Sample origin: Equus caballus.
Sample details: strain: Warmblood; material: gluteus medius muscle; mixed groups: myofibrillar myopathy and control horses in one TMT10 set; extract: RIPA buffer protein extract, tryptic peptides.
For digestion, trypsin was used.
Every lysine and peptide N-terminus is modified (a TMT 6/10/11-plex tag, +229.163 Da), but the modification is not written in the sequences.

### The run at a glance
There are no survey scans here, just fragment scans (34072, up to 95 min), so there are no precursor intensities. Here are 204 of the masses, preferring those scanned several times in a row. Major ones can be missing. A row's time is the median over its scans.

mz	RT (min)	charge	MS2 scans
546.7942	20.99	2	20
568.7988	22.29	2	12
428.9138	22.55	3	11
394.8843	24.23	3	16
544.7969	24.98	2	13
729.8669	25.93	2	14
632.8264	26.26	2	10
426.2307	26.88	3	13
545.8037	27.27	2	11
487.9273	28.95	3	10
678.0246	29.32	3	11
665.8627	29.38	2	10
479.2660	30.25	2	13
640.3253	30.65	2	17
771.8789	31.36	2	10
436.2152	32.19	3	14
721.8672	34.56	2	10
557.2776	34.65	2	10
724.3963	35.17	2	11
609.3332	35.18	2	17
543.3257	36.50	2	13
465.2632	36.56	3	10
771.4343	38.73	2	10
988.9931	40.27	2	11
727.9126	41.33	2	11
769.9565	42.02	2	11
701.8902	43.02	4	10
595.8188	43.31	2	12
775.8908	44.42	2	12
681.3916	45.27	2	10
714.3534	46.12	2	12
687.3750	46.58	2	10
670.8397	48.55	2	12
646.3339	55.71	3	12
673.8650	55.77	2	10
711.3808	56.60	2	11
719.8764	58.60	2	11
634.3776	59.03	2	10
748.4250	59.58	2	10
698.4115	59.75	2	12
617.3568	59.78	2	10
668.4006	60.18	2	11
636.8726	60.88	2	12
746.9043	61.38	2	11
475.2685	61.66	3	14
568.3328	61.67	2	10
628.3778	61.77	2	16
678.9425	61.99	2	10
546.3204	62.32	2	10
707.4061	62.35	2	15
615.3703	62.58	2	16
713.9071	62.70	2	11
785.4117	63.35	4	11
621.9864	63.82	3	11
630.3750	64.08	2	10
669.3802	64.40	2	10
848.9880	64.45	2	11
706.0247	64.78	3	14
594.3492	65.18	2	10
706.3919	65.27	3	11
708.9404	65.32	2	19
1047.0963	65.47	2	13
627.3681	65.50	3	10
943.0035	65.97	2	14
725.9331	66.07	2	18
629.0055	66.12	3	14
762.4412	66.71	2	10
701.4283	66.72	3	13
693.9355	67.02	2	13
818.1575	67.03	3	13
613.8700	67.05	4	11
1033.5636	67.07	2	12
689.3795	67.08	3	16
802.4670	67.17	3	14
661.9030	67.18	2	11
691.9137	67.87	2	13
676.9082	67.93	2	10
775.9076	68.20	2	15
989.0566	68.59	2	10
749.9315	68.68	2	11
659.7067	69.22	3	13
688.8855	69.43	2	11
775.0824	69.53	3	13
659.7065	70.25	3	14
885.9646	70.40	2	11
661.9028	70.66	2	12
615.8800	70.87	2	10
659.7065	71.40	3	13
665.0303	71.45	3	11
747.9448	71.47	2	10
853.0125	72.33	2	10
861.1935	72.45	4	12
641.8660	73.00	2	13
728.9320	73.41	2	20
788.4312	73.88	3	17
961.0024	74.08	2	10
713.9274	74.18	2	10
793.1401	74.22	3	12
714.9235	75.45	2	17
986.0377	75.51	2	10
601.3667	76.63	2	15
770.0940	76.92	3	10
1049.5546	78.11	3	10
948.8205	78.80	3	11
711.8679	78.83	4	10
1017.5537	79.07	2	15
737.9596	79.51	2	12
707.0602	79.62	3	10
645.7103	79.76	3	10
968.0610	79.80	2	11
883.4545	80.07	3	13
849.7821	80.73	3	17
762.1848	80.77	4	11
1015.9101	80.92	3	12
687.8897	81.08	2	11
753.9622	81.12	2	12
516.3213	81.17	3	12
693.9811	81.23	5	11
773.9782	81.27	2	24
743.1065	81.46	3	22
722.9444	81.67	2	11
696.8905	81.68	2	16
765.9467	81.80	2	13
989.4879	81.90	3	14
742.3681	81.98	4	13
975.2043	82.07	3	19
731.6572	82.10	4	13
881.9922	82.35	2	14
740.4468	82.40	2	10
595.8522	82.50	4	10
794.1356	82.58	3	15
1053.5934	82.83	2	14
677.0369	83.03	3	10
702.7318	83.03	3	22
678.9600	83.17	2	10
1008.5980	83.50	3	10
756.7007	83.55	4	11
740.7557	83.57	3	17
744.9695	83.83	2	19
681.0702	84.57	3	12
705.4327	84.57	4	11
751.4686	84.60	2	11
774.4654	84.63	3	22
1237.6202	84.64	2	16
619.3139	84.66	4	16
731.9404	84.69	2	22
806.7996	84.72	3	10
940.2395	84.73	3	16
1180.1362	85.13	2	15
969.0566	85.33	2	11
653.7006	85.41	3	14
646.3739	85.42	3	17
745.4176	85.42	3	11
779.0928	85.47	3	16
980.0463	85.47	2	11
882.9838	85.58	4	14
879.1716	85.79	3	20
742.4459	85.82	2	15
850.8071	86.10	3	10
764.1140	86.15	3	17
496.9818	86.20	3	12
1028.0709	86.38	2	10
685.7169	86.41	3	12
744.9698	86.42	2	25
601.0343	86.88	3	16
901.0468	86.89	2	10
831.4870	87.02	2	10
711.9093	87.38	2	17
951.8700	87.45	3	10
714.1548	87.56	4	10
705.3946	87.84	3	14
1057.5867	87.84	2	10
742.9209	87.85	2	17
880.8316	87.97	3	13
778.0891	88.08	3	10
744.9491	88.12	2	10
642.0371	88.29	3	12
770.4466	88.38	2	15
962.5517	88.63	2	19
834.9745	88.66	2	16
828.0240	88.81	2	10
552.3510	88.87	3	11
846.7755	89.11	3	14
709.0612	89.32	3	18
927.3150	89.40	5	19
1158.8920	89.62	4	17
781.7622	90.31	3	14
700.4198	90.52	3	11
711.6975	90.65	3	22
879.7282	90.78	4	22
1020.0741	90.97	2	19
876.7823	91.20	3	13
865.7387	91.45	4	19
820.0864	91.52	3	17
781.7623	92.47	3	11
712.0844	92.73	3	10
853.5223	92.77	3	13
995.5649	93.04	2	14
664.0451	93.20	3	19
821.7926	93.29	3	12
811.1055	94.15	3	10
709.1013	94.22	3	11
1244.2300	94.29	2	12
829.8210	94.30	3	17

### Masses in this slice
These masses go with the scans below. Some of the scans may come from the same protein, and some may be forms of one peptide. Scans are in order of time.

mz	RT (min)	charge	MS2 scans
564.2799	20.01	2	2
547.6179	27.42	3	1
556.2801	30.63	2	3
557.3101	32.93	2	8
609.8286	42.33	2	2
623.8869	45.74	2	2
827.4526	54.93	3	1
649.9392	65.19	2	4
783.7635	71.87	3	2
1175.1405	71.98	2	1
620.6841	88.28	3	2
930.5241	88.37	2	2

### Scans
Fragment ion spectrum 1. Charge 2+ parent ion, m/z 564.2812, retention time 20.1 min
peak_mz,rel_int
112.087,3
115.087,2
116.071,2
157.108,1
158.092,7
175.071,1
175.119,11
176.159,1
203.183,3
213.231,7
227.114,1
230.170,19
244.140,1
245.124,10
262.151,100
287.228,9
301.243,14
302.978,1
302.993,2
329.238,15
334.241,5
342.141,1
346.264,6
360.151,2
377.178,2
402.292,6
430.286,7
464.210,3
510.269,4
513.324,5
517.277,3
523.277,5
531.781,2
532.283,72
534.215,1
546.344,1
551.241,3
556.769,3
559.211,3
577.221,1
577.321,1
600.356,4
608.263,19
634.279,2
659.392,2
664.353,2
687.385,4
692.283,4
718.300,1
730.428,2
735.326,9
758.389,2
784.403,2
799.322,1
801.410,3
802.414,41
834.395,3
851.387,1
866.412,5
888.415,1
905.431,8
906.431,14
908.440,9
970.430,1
Leading candidate: VTM[Oxidation]SSDSR
ID confidence: 99%
Competing matches: none found
Fragment annotation:
mz,ion
175.119,y1+
262.151,y2+
377.178,y3+
464.210,y4+
551.241,y5+
799.322,y7+
329.238,b1+
430.286,b2+
577.321,b3+
664.353,b4+
866.412,b6+
157.108,y1-H2O+
158.092,y1-NH3+
244.140,y2-H2O+
245.124,y2-NH3+
360.151,y3-NH3+
534.215,y5-NH3+
634.279,y6-CH4SO+
735.326,y7-CH4SO+
513.324,b3-CH4SO+
600.356,b4-CH4SO+
687.385,b5-CH4SO+
802.414,b6-CH4SO+
301.243,a1+
402.292,a2+
532.283,parent-CH4SO++
112.087,R-NH3 immonium
230.170,intact tag

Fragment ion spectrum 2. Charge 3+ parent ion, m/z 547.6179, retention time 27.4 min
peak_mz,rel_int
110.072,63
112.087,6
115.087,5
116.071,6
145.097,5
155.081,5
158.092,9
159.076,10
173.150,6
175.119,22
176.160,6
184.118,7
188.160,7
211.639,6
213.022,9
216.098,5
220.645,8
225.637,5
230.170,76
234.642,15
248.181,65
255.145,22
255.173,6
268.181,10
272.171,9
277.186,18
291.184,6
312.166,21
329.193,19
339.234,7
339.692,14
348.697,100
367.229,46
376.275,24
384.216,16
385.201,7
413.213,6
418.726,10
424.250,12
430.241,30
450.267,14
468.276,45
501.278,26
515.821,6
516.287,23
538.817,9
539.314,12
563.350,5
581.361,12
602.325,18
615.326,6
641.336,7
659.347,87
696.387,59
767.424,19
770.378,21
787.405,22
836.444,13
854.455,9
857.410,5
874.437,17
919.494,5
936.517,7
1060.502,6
Leading candidate: HTLDASQGTATGPR
ID confidence: 99%
Competing matches: none found
Fragment annotation:
mz,ion
175.119,y1+
272.171,y2+
329.193,y3+
430.241,y4+
501.278,y5+
602.325,y6+
659.347,y7+
787.405,y8+
874.437,y9+
1060.502,y11+
367.229,b1+
184.118,b1++
468.276,b2+
234.642,b2++
581.361,b3+
291.184,b3++
696.387,b4+
348.697,b4++
767.424,b5+
384.216,b5++
854.455,b6+
158.092,y1-NH3+
255.145,y2-NH3+
312.166,y3-NH3+
413.213,y4-NH3+
641.336,y7-H2O+
770.378,y8-NH3+
385.201,y8-H2O++
857.410,y9-NH3+
450.267,b2-H2O+
225.637,b2-H2O++
563.350,b3-H2O+
339.692,b4-H2O++
836.444,b6-H2O+
418.726,b6-H2O++
339.234,a1+
155.081,internal GP
159.076,internal AS
216.098,internal SQ
110.072,H immonium
112.087,R-NH3 immonium
230.170,intact tag

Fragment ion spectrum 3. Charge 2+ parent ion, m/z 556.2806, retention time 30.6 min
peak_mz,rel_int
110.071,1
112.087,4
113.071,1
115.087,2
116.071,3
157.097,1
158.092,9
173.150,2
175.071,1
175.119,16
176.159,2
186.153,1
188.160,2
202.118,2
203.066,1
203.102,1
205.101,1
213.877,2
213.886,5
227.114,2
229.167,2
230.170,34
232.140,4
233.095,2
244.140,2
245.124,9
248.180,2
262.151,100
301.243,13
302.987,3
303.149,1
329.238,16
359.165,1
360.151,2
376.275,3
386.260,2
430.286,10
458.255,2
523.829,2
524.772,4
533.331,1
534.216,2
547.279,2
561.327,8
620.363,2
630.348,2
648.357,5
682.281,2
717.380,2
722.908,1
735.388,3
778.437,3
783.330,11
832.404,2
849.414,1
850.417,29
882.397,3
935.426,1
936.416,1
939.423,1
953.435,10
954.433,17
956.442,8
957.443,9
Relative to scan 1, this peptide measures about 16.00 Da lighter. Shared peaks include scan 1's b1+, b2+, y1+ and y2+. Shifted by that mass: scan 1's b3+ to 561.327, b4+ to 648.357, b6+ to 850.417, y7+ to 783.330.
Leading candidate: VTMSSDSR
ID confidence: 99%
Competing matches: none found
Fragment annotation:
mz,ion
175.119,y1+
262.151,y2+
682.281,y6+
783.330,y7+
329.238,b1+
430.286,b2+
561.327,b3+
648.357,b4+
735.388,b5+
850.417,b6+
158.092,y1-NH3+
244.140,y2-H2O+
245.124,y2-NH3+
359.165,y3-H2O+
360.151,y3-NH3+
534.216,y5-NH3+
630.348,b4-H2O+
717.380,b5-H2O+
832.404,b6-H2O+
301.243,a1+
533.331,a3+
620.363,a4+
547.279,parent-H2O++
175.071,internal SS
203.066,internal SD
205.101,internal TM-CO
233.095,internal TM
112.087,R-NH3 immonium
230.170,intact tag

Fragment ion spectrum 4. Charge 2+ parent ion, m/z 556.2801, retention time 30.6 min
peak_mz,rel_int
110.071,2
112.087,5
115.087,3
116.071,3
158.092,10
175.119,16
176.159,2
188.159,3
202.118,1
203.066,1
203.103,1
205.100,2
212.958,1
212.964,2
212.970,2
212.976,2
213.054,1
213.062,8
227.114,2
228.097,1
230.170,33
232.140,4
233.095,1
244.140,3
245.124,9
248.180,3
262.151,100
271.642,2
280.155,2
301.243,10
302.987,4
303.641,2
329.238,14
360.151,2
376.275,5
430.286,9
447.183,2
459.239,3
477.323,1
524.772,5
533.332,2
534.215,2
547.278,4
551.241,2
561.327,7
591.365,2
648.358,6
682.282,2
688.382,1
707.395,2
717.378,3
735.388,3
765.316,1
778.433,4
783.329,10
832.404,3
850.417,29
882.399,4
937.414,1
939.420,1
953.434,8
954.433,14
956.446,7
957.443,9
Same precursor as scan 3 and at about the same time. Recurring here: that scan's b3+, b4+, b5+, b6+, y1+, y2+, y6+ and y7+.
Leading candidate: VTMSSDSR
ID confidence: 99%
Competing matches: none found
Fragment annotation:
mz,ion
175.119,y1+
262.151,y2+
551.241,y5+
682.282,y6+
783.329,y7+
329.238,b1+
430.286,b2+
561.327,b3+
648.358,b4+
735.388,b5+
850.417,b6+
158.092,y1-NH3+
244.140,y2-H2O+
245.124,y2-NH3+
360.151,y3-NH3+
447.183,y4-NH3+
534.215,y5-NH3+
765.316,y7-H2O+
717.378,b5-H2O+
832.404,b6-H2O+
301.243,a1+
533.332,a3+
707.395,a5+
547.278,parent-H2O++
203.066,internal SD
205.100,internal TM-CO
233.095,internal TM
112.087,R-NH3 immonium
230.170,intact tag

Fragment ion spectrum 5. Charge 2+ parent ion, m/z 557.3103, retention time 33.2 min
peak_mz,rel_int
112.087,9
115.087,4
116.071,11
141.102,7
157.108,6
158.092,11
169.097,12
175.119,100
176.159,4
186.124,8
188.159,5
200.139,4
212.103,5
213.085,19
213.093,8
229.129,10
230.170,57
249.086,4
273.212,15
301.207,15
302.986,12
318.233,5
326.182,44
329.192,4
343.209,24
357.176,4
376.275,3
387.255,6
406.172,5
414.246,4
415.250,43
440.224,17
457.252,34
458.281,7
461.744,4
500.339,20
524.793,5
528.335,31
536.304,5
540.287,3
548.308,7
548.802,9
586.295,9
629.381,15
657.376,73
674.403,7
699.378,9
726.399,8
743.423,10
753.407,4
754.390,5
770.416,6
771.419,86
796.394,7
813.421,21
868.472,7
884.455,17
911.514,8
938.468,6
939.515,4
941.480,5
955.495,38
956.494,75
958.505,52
Leading candidate: ANLENPAR
ID confidence: 99%
Competing matches: none found
Fragment annotation:
mz,ion
175.119,y1+
343.209,y3+
457.252,y4+
229.129,y4++
586.295,y5+
699.378,y6+
813.421,y7+
301.207,b1+
415.250,b2+
528.335,b3+
657.376,b4+
771.419,b5+
868.472,b6+
939.515,b7+
157.108,y1-H2O+
158.092,y1-NH3+
326.182,y3-NH3+
440.224,y4-NH3+
796.394,y7-NH3+
753.407,b5-H2O+
754.390,b5-NH3+
273.212,a1+
387.255,a2+
500.339,a3+
629.381,a4+
743.423,a5+
911.514,a7+
548.308,parent-H2O++
548.802,parent-NH3++
141.102,internal PA-CO
169.097,internal PA
212.103,internal NP
357.176,internal NLE
112.087,R-NH3 immonium
230.170,intact tag

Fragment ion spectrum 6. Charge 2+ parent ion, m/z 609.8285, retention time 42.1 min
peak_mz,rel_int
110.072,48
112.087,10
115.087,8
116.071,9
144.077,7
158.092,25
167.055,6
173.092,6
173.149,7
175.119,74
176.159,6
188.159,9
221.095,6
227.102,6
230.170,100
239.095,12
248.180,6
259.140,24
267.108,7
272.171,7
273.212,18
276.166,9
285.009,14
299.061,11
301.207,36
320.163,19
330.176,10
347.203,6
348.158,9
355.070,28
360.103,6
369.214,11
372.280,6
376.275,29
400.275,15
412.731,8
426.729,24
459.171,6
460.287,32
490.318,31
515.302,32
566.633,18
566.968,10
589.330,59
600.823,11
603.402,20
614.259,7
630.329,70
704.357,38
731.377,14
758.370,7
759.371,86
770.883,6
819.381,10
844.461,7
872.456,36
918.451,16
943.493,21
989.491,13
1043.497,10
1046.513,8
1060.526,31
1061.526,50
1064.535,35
Leading candidate: AVDDELATR
ID confidence: 99%
Competing matches: none found
Fragment annotation:
mz,ion
175.119,y1+
276.166,y2+
347.203,y3+
460.287,y4+
589.330,y5+
704.357,y6+
819.381,y7+
918.451,y8+
301.207,b1+
400.275,b2+
515.302,b3+
630.329,b4+
759.371,b5+
872.456,b6+
943.493,b7+
158.092,y1-NH3+
259.140,y2-NH3+
330.176,y3-NH3+
273.212,a1+
372.280,a2+
731.377,a5+
844.461,a6+
600.823,parent-H2O++
173.092,internal AT
360.103,internal DDE
459.171,internal VDDE
112.087,R-NH3 immonium
230.170,intact tag

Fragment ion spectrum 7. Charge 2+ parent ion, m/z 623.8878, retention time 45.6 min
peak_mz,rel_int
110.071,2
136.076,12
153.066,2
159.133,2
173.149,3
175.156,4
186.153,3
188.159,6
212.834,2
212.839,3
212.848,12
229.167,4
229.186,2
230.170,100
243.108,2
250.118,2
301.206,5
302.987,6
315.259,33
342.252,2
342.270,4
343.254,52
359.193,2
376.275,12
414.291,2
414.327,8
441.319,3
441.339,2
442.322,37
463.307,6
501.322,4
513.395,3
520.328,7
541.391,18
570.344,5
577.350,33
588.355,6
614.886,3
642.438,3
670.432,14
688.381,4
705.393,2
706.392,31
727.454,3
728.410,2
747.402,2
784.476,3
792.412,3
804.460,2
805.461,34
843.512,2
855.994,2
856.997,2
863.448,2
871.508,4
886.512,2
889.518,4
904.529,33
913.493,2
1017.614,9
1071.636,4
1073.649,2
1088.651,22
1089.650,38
Leading candidate: IVVEGGSK
ID confidence: 99%
Competing matches: none found
Fragment annotation:
mz,ion
376.275,y1+
463.307,y2+
520.328,y3+
577.350,y4+
706.392,y5+
805.461,y6+
904.529,y7+
343.254,b1+
442.322,b2+
541.391,b3+
670.432,b4+
727.454,b5+
784.476,b6+
871.508,b7+
688.381,y5-H2O+
886.512,y7-H2O+
315.259,a1+
414.327,a2+
513.395,a3+
642.438,a4+
843.512,a7+
614.886,parent-H2O++
230.170,intact tag

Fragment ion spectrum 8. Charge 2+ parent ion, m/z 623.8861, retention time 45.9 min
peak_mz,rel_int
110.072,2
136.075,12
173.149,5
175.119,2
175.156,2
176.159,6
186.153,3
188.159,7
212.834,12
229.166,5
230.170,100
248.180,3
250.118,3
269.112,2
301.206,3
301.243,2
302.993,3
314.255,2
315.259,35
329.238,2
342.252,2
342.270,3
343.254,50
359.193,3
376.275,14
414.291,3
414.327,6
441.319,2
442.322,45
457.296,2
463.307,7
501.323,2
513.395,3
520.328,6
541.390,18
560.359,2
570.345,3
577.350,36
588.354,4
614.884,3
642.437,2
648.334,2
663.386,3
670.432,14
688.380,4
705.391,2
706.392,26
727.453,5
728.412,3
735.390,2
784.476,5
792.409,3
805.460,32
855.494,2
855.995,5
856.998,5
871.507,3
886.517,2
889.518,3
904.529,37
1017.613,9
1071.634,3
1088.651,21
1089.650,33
Same precursor as scan 7 and at about the same time. Recurring here: scan 7's b7+, y1+, y2+, y3+, y4+, y5+, y6+ and y7+.
Leading candidate: IVVEGGSK
ID confidence: 99%
Competing matches: none found
Fragment annotation:
mz,ion
376.275,y1+
463.307,y2+
520.328,y3+
577.350,y4+
706.392,y5+
805.460,y6+
904.529,y7+
343.254,b1+
442.322,b2+
541.390,b3+
670.432,b4+
727.453,b5+
784.476,b6+
871.507,b7+
688.380,y5-H2O+
886.517,y7-H2O+
315.259,a1+
414.327,a2+
513.395,a3+
642.437,a4+
614.884,parent-H2O++
230.170,intact tag

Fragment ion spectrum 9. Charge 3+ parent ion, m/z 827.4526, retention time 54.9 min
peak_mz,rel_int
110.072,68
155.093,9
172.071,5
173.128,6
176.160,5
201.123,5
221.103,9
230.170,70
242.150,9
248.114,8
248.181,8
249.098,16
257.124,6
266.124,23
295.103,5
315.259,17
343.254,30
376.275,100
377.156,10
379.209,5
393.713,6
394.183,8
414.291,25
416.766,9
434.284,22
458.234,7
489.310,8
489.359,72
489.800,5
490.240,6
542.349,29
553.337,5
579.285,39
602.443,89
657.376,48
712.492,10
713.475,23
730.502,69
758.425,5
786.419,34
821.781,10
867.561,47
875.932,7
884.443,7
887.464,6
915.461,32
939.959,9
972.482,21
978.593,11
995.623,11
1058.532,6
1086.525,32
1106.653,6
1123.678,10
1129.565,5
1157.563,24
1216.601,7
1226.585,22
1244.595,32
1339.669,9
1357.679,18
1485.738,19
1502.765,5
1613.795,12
Leading candidate: LAQDEEGNASLQQHQLIK
ID confidence: 99%
Competing matches: none found
Fragment annotation:
mz,ion
376.275,y1+
489.359,y2+
602.443,y3+
730.502,y4+
867.561,y5+
434.284,y5++
995.623,y6+
1123.678,y7+
343.254,b1+
414.291,b2+
542.349,b3+
657.376,b4+
786.419,b5+
915.461,b6+
972.482,b7+
1086.525,b8+
1157.563,b9+
1244.595,b10+
1357.679,b11+
1485.738,b12+
1613.795,b13+
875.932,b14++
939.959,b15++
712.492,y4-H2O+
713.475,y4-NH3+
978.593,y6-NH3+
489.800,y6-NH3++
1106.653,y7-NH3+
1226.585,b10-H2O+
1339.669,b11-H2O+
315.259,a1+
758.425,a5+
887.464,a6+
1058.532,a8+
1129.565,a9+
1216.601,a10+
821.781,parent-NH3+++
172.071,internal GN
173.128,internal SL-CO
201.123,internal SL
242.150,internal LQ
257.124,internal QQ
266.124,internal QH
379.209,internal HQL
394.183,internal QQH
110.072,H immonium
230.170,intact tag

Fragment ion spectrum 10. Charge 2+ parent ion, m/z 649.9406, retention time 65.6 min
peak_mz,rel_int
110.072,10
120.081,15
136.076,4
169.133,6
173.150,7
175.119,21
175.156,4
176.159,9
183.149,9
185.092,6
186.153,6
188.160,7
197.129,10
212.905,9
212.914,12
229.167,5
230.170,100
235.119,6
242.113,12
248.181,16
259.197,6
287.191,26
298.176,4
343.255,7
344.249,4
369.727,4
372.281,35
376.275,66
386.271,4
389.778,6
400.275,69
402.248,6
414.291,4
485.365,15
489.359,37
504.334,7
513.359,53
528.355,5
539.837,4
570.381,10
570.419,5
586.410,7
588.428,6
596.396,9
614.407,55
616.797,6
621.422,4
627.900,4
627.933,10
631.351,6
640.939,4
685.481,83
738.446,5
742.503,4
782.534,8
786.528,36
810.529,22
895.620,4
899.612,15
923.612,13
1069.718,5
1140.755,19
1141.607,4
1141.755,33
Leading candidate: GLITPVIK
ID confidence: 99%
Competing matches: none found
Fragment annotation:
mz,ion
376.275,y1+
489.359,y2+
588.428,y3+
685.481,y4+
786.528,y5+
899.612,y6+
287.191,b1+
400.275,b2+
513.359,b3+
614.407,b4+
810.529,b6+
923.612,b7+
570.419,y3-H2O+
596.396,b4-H2O+
259.197,a1+
372.281,a2+
485.365,a3+
586.410,a4+
782.534,a6+
895.620,a7+
640.939,parent-H2O++
169.133,internal PV-CO
197.129,internal PV
298.176,internal TPV
230.170,intact tag

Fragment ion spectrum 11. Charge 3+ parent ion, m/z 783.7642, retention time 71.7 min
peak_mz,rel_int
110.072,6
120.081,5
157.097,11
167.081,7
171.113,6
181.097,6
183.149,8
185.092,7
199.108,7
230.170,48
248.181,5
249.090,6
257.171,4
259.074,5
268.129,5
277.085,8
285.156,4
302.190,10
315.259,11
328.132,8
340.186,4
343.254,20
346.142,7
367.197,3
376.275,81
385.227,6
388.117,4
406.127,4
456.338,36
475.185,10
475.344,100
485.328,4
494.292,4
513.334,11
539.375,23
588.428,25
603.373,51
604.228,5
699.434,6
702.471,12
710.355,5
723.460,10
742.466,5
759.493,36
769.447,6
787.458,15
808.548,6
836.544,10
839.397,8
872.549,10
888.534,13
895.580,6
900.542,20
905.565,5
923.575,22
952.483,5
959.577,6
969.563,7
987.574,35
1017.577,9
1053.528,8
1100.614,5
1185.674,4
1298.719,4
Leading candidate: ILM[Oxidation]PSLSPTM[Oxidation]EEGNIVK
ID confidence: 99%
Competing matches: none found
Fragment annotation:
mz,ion
376.275,y1+
475.344,y2+
588.428,y3+
702.471,y4+
759.493,y5+
888.534,y6+
1017.577,y7+
343.254,b1+
456.338,b2+
603.373,b3+
787.458,b5+
900.542,b6+
987.574,b7+
1185.674,b9+
742.466,y5-NH3+
1100.614,y8-CH4SO+
1298.719,y10-CH4SO+
539.375,b3-CH4SO+
723.460,b5-CH4SO+
769.447,b5-H2O+
836.544,b6-CH4SO+
923.575,b7-CH4SO+
969.563,b7-H2O+
315.259,a1+
872.549,a6+
959.577,a7+
157.097,internal PS-CO
167.081,internal PS-H2O
171.113,internal PT-CO
181.097,internal PT-H2O
185.092,internal PS
199.108,internal PT
249.090,internal TM[Oxidation]
259.074,internal M[Oxidation]E-H2O
277.085,internal M[Oxidation]E
285.156,internal GNI
328.132,internal PTM[Oxidation]-H2O
346.142,internal PTM[Oxidation]
388.117,internal M[Oxidation]EE-H2O
406.127,internal M[Oxidation]EE
475.185,internal PTM[Oxidation]E
604.228,internal PTM[Oxidation]EE
230.170,intact tag

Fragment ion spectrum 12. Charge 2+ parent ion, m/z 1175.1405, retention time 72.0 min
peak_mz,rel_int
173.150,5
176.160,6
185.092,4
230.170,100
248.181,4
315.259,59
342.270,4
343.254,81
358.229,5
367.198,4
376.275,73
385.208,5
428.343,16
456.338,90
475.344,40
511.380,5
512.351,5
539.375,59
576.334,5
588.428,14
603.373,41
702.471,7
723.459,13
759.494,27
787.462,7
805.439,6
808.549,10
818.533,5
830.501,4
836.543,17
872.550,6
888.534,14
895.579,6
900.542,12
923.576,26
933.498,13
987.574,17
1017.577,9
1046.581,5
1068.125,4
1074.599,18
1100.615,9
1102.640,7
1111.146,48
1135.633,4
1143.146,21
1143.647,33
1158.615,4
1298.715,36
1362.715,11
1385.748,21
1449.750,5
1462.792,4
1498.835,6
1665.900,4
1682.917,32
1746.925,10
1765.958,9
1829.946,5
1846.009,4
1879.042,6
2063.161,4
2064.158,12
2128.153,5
The same neutral mass as scan 11, at another charge and at about the same time. Recurring here: scan 11's b7+, y1+, y2+, y3+, y4+, y5+, y6+ and y7+.
Leading candidate: ILM[Oxidation]PSLSPTM[Oxidation]EEGNIVK
ID confidence: 99%
Competing matches: none found
Fragment annotation:
mz,ion
376.275,y1+
475.344,y2+
588.428,y3+
702.471,y4+
759.494,y5+
888.534,y6+
1017.577,y7+
1362.715,y10+
1449.750,y11+
1746.925,y14+
343.254,b1+
456.338,b2+
603.373,b3+
787.462,b5+
900.542,b6+
987.574,b7+
1100.615,y8-CH4SO+
1298.715,y10-CH4SO+
1385.748,y11-CH4SO+
1498.835,y12-CH4SO+
1682.917,y14-CH4SO+
1829.946,y15-CH4SO+
539.375,b3-CH4SO+
723.459,b5-CH4SO+
836.543,b6-CH4SO+
923.576,b7-CH4SO+
315.259,a1+
428.343,a2+
872.550,a6+
1143.146,parent-CH4SO++
185.092,internal PS
385.208,internal PSLS
230.170,intact tag
1143.647,parent-CH4SO++ iso1

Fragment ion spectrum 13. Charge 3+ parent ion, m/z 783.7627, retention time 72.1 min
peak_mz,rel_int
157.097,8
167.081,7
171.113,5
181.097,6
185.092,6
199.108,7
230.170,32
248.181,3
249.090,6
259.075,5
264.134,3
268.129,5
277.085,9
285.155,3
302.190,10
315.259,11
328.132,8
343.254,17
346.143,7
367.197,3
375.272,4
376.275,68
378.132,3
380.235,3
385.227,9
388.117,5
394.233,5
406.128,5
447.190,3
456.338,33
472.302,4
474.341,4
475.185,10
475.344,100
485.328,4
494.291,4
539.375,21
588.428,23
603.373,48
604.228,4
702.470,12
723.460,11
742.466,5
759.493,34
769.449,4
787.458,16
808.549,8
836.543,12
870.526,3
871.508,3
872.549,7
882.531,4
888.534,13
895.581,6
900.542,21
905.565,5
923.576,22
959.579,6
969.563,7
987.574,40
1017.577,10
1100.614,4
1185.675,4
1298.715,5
The same neutral mass as scan 12, in a different charge state and at about the same time. The peaks in common include that scan's b7+, y1+, y2+, y3+, y4+, y5+, y6+ and y7+.
Leading candidate: ILM[Oxidation]PSLSPTM[Oxidation]EEGNIVK
ID confidence: 99%
Competing matches: none found
Fragment annotation:
mz,ion
376.275,y1+
475.344,y2+
588.428,y3+
702.470,y4+
759.493,y5+
888.534,y6+
1017.577,y7+
343.254,b1+
456.338,b2+
603.373,b3+
787.458,b5+
900.542,b6+
987.574,b7+
1185.675,b9+
742.466,y5-NH3+
870.526,y6-H2O+
871.508,y6-NH3+
1100.614,y8-CH4SO+
1298.715,y10-CH4SO+
539.375,b3-CH4SO+
723.460,b5-CH4SO+
769.449,b5-H2O+
836.543,b6-CH4SO+
882.531,b6-H2O+
923.576,b7-CH4SO+
969.563,b7-H2O+
315.259,a1+
872.549,a6+
959.579,a7+
157.097,internal PS-CO
167.081,internal PS-H2O
171.113,internal PT-CO
181.097,internal PT-H2O
185.092,internal PS
199.108,internal PT
249.090,internal TM[Oxidation]
259.075,internal M[Oxidation]E-H2O
277.085,internal M[Oxidation]E
285.155,internal GNI
328.132,internal PTM[Oxidation]-H2O
346.143,internal PTM[Oxidation]
378.132,internal TM[Oxidation]E
388.117,internal M[Oxidation]EE-H2O
406.128,internal M[Oxidation]EE
475.185,internal PTM[Oxidation]E
604.228,internal PTM[Oxidation]EE
230.170,intact tag

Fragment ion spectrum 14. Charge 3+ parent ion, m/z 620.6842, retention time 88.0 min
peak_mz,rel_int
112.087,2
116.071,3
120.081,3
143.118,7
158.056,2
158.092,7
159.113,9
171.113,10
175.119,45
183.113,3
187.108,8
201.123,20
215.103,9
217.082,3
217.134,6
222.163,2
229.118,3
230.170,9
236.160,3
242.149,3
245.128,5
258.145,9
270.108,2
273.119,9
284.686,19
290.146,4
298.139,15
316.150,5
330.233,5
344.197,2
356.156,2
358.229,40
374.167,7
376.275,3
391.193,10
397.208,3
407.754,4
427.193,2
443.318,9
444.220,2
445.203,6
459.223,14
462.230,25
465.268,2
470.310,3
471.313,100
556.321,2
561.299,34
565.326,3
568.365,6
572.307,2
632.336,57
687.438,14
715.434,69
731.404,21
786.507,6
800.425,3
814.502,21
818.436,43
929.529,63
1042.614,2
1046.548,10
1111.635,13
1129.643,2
Leading candidate: QLPFVDISVAVATDR
ID confidence: 99%
Competing matches: none found
Fragment annotation:
mz,ion
175.119,y1+
290.146,y2+
391.193,y3+
462.230,y4+
561.299,y5+
632.336,y6+
731.404,y7+
818.436,y8+
1046.548,y10+
358.229,b1+
471.313,b2+
568.365,b3+
715.434,b4+
814.502,b5+
929.529,b6+
1042.614,b7+
1129.643,b8+
158.092,y1-NH3+
273.119,y2-NH3+
374.167,y3-NH3+
444.220,y4-H2O+
445.203,y4-NH3+
800.425,y8-H2O+
1111.635,b8-H2O+
330.233,a1+
443.318,a2+
687.438,a4+
786.507,a5+
143.118,internal VA-CO
159.113,internal SV-CO
171.113,internal VA
183.113,internal IS-H2O
187.108,internal SV
201.123,internal IS
215.103,internal VD
217.082,internal TD
217.134,internal PF-CO
229.118,internal DI
242.149,internal AVA
245.128,internal PF
258.145,internal SVA
298.139,internal DIS-H2O
316.150,internal DIS
344.197,internal PFV
459.223,internal PFVD
572.307,internal PFVDI
112.087,R-NH3 immonium
120.081,F immonium
230.170,intact tag

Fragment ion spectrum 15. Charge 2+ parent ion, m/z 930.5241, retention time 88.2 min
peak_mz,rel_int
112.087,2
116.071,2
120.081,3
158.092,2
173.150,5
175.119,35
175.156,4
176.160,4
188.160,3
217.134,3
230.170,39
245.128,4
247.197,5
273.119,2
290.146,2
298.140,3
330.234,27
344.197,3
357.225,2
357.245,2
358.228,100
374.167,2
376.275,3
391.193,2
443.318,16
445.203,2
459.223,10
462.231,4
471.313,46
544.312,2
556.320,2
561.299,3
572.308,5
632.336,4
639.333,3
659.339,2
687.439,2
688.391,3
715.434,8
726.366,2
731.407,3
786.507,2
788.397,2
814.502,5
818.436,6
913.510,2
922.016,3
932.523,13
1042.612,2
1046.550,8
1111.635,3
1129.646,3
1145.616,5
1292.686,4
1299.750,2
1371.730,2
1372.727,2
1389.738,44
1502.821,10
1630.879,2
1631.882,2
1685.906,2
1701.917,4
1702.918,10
Same neutral mass as scan 14, in a different charge state and at about the same time. The peaks in common include that scan's y2+, y3+, y4+, y5+, y6+, y7+, y8+ and y10+.
Leading candidate: QLPFVDISVAVATDR
ID confidence: 99%
Competing matches: none found
Fragment annotation:
mz,ion
175.119,y1+
290.146,y2+
391.193,y3+
462.231,y4+
561.299,y5+
632.336,y6+
731.407,y7+
818.436,y8+
1046.550,y10+
1145.616,y11+
1292.686,y12+
1389.738,y13+
1502.821,y14+
358.228,b1+
471.313,b2+
715.434,b4+
814.502,b5+
1042.612,b7+
1129.646,b8+
1299.750,b10+
158.092,y1-NH3+
273.119,y2-NH3+
374.167,y3-NH3+
445.203,y4-NH3+
913.510,y9-H2O+
1371.730,y13-H2O+
1111.635,b8-H2O+
330.234,a1+
443.318,a2+
687.439,a4+
786.507,a5+
922.016,parent-NH3++
217.134,internal PF-CO
245.128,internal PF
344.197,internal PFV
459.223,internal PFVD
572.308,internal PFVDI
659.339,internal PFVDIS
112.087,R-NH3 immonium
120.081,F immonium
230.170,intact tag
1372.727,y13-H2O+ iso1

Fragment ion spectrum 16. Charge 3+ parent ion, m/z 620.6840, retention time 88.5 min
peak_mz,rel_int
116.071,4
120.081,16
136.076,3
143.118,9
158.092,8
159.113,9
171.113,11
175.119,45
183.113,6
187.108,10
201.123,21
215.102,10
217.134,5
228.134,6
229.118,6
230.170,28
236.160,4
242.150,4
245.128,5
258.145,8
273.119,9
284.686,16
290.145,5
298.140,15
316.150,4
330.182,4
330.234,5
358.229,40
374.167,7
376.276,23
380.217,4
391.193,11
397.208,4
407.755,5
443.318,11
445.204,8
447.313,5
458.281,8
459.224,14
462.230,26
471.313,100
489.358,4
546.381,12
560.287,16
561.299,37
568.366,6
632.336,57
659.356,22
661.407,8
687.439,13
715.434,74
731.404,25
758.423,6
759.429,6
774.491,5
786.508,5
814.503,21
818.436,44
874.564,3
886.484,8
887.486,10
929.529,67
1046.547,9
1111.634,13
Same precursor as scan 14 and at about the same time. Shared peaks include scan 14's y2+, y3+, y4+, y5+, y6+, y7+, y8+ and y10+.
Leading candidate: QLPFVDISVAVATDR
ID confidence: 99%
Competing matches: none found
Fragment annotation:
mz,ion
175.119,y1+
290.145,y2+
391.193,y3+
462.230,y4+
561.299,y5+
632.336,y6+
731.404,y7+
818.436,y8+
1046.547,y10+
358.229,b1+
471.313,b2+
568.366,b3+
715.434,b4+
814.503,b5+
929.529,b6+
158.092,y1-NH3+
273.119,y2-NH3+
374.167,y3-NH3+
445.204,y4-NH3+
1111.634,b8-H2O+
330.234,a1+
443.318,a2+
687.439,a4+
786.508,a5+
143.118,internal VA-CO
159.113,internal SV-CO
171.113,internal VA
183.113,internal IS-H2O
187.108,internal SV
201.123,internal IS
215.102,internal VD
217.134,internal PF-CO
229.118,internal DI
242.150,internal AVA
245.128,internal PF
258.145,internal SVA
298.140,internal DIS-H2O
316.150,internal DIS
459.224,internal PFVD
120.081,F immonium
230.170,intact tag

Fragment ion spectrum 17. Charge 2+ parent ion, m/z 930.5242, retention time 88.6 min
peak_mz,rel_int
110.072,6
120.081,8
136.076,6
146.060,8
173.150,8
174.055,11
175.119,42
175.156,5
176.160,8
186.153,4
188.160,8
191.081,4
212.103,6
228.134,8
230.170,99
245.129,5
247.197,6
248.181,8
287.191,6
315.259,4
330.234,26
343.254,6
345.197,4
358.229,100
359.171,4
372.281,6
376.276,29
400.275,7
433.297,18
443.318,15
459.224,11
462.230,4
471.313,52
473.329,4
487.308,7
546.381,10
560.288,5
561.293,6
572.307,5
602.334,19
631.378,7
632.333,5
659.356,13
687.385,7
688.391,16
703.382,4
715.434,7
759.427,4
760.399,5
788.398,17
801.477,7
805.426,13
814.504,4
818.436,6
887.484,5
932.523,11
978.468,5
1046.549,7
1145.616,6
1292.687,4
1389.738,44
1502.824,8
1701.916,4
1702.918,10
The same precursor as scan 15 and at about the same time. Recurring here: that scan's y5+, y6+, y8+, y10+, y11+, y12+, y13+ and y14+.
Leading candidate: QLPFVDISVAVATDR
ID confidence: 99%
Competing matches: none found
Fragment annotation:
mz,ion
175.119,y1+
462.230,y4+
561.293,y5+
632.333,y6+
818.436,y8+
1046.549,y10+
1145.616,y11+
1292.687,y12+
1389.738,y13+
1502.824,y14+
358.229,b1+
471.313,b2+
715.434,b4+
814.504,b5+
330.234,a1+
443.318,a2+
245.129,internal PF
459.224,internal PFVD
572.307,internal PFVDI
120.081,F immonium
230.170,intact tag

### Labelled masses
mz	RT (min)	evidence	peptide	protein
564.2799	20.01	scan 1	VTM[Oxidation]SSDSR	PDHX
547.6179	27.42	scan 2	HTLDASQGTATGPR	PDHX
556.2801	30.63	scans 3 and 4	VTMSSDSR	PDHX
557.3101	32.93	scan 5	ANLENPAR	PDHX
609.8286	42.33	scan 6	AVDDELATR	PDHX
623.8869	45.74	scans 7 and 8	IVVEGGSK	PDHX
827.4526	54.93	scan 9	LAQDEEGNASLQQHQLIK	PDHX
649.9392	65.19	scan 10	GLITPVIK	PDHX
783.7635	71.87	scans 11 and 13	ILM[Oxidation]PSLSPTM[Oxidation]EEGNIVK	PDHX
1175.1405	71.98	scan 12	ILM[Oxidation]PSLSPTM[Oxidation]EEGNIVK	PDHX
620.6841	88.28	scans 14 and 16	QLPFVDISVAVATDR	PDHX
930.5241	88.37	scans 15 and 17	QLPFVDISVAVATDR	PDHX

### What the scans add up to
- Scans 1, 2, 3, 4, 5, 6, 7, 8, 9, 10, 11, 12, 13, 14, 15, 16 and 17: 9 peptides of Dihydrolipoamide acetyltransferase component of pyruvate dehydrogenase complex (PDHX, A0A3Q2H4F7). These scans cover residues 59-75, 113-120, 199-212, 361-383, 455-489 and 496-503 of its 505 residues.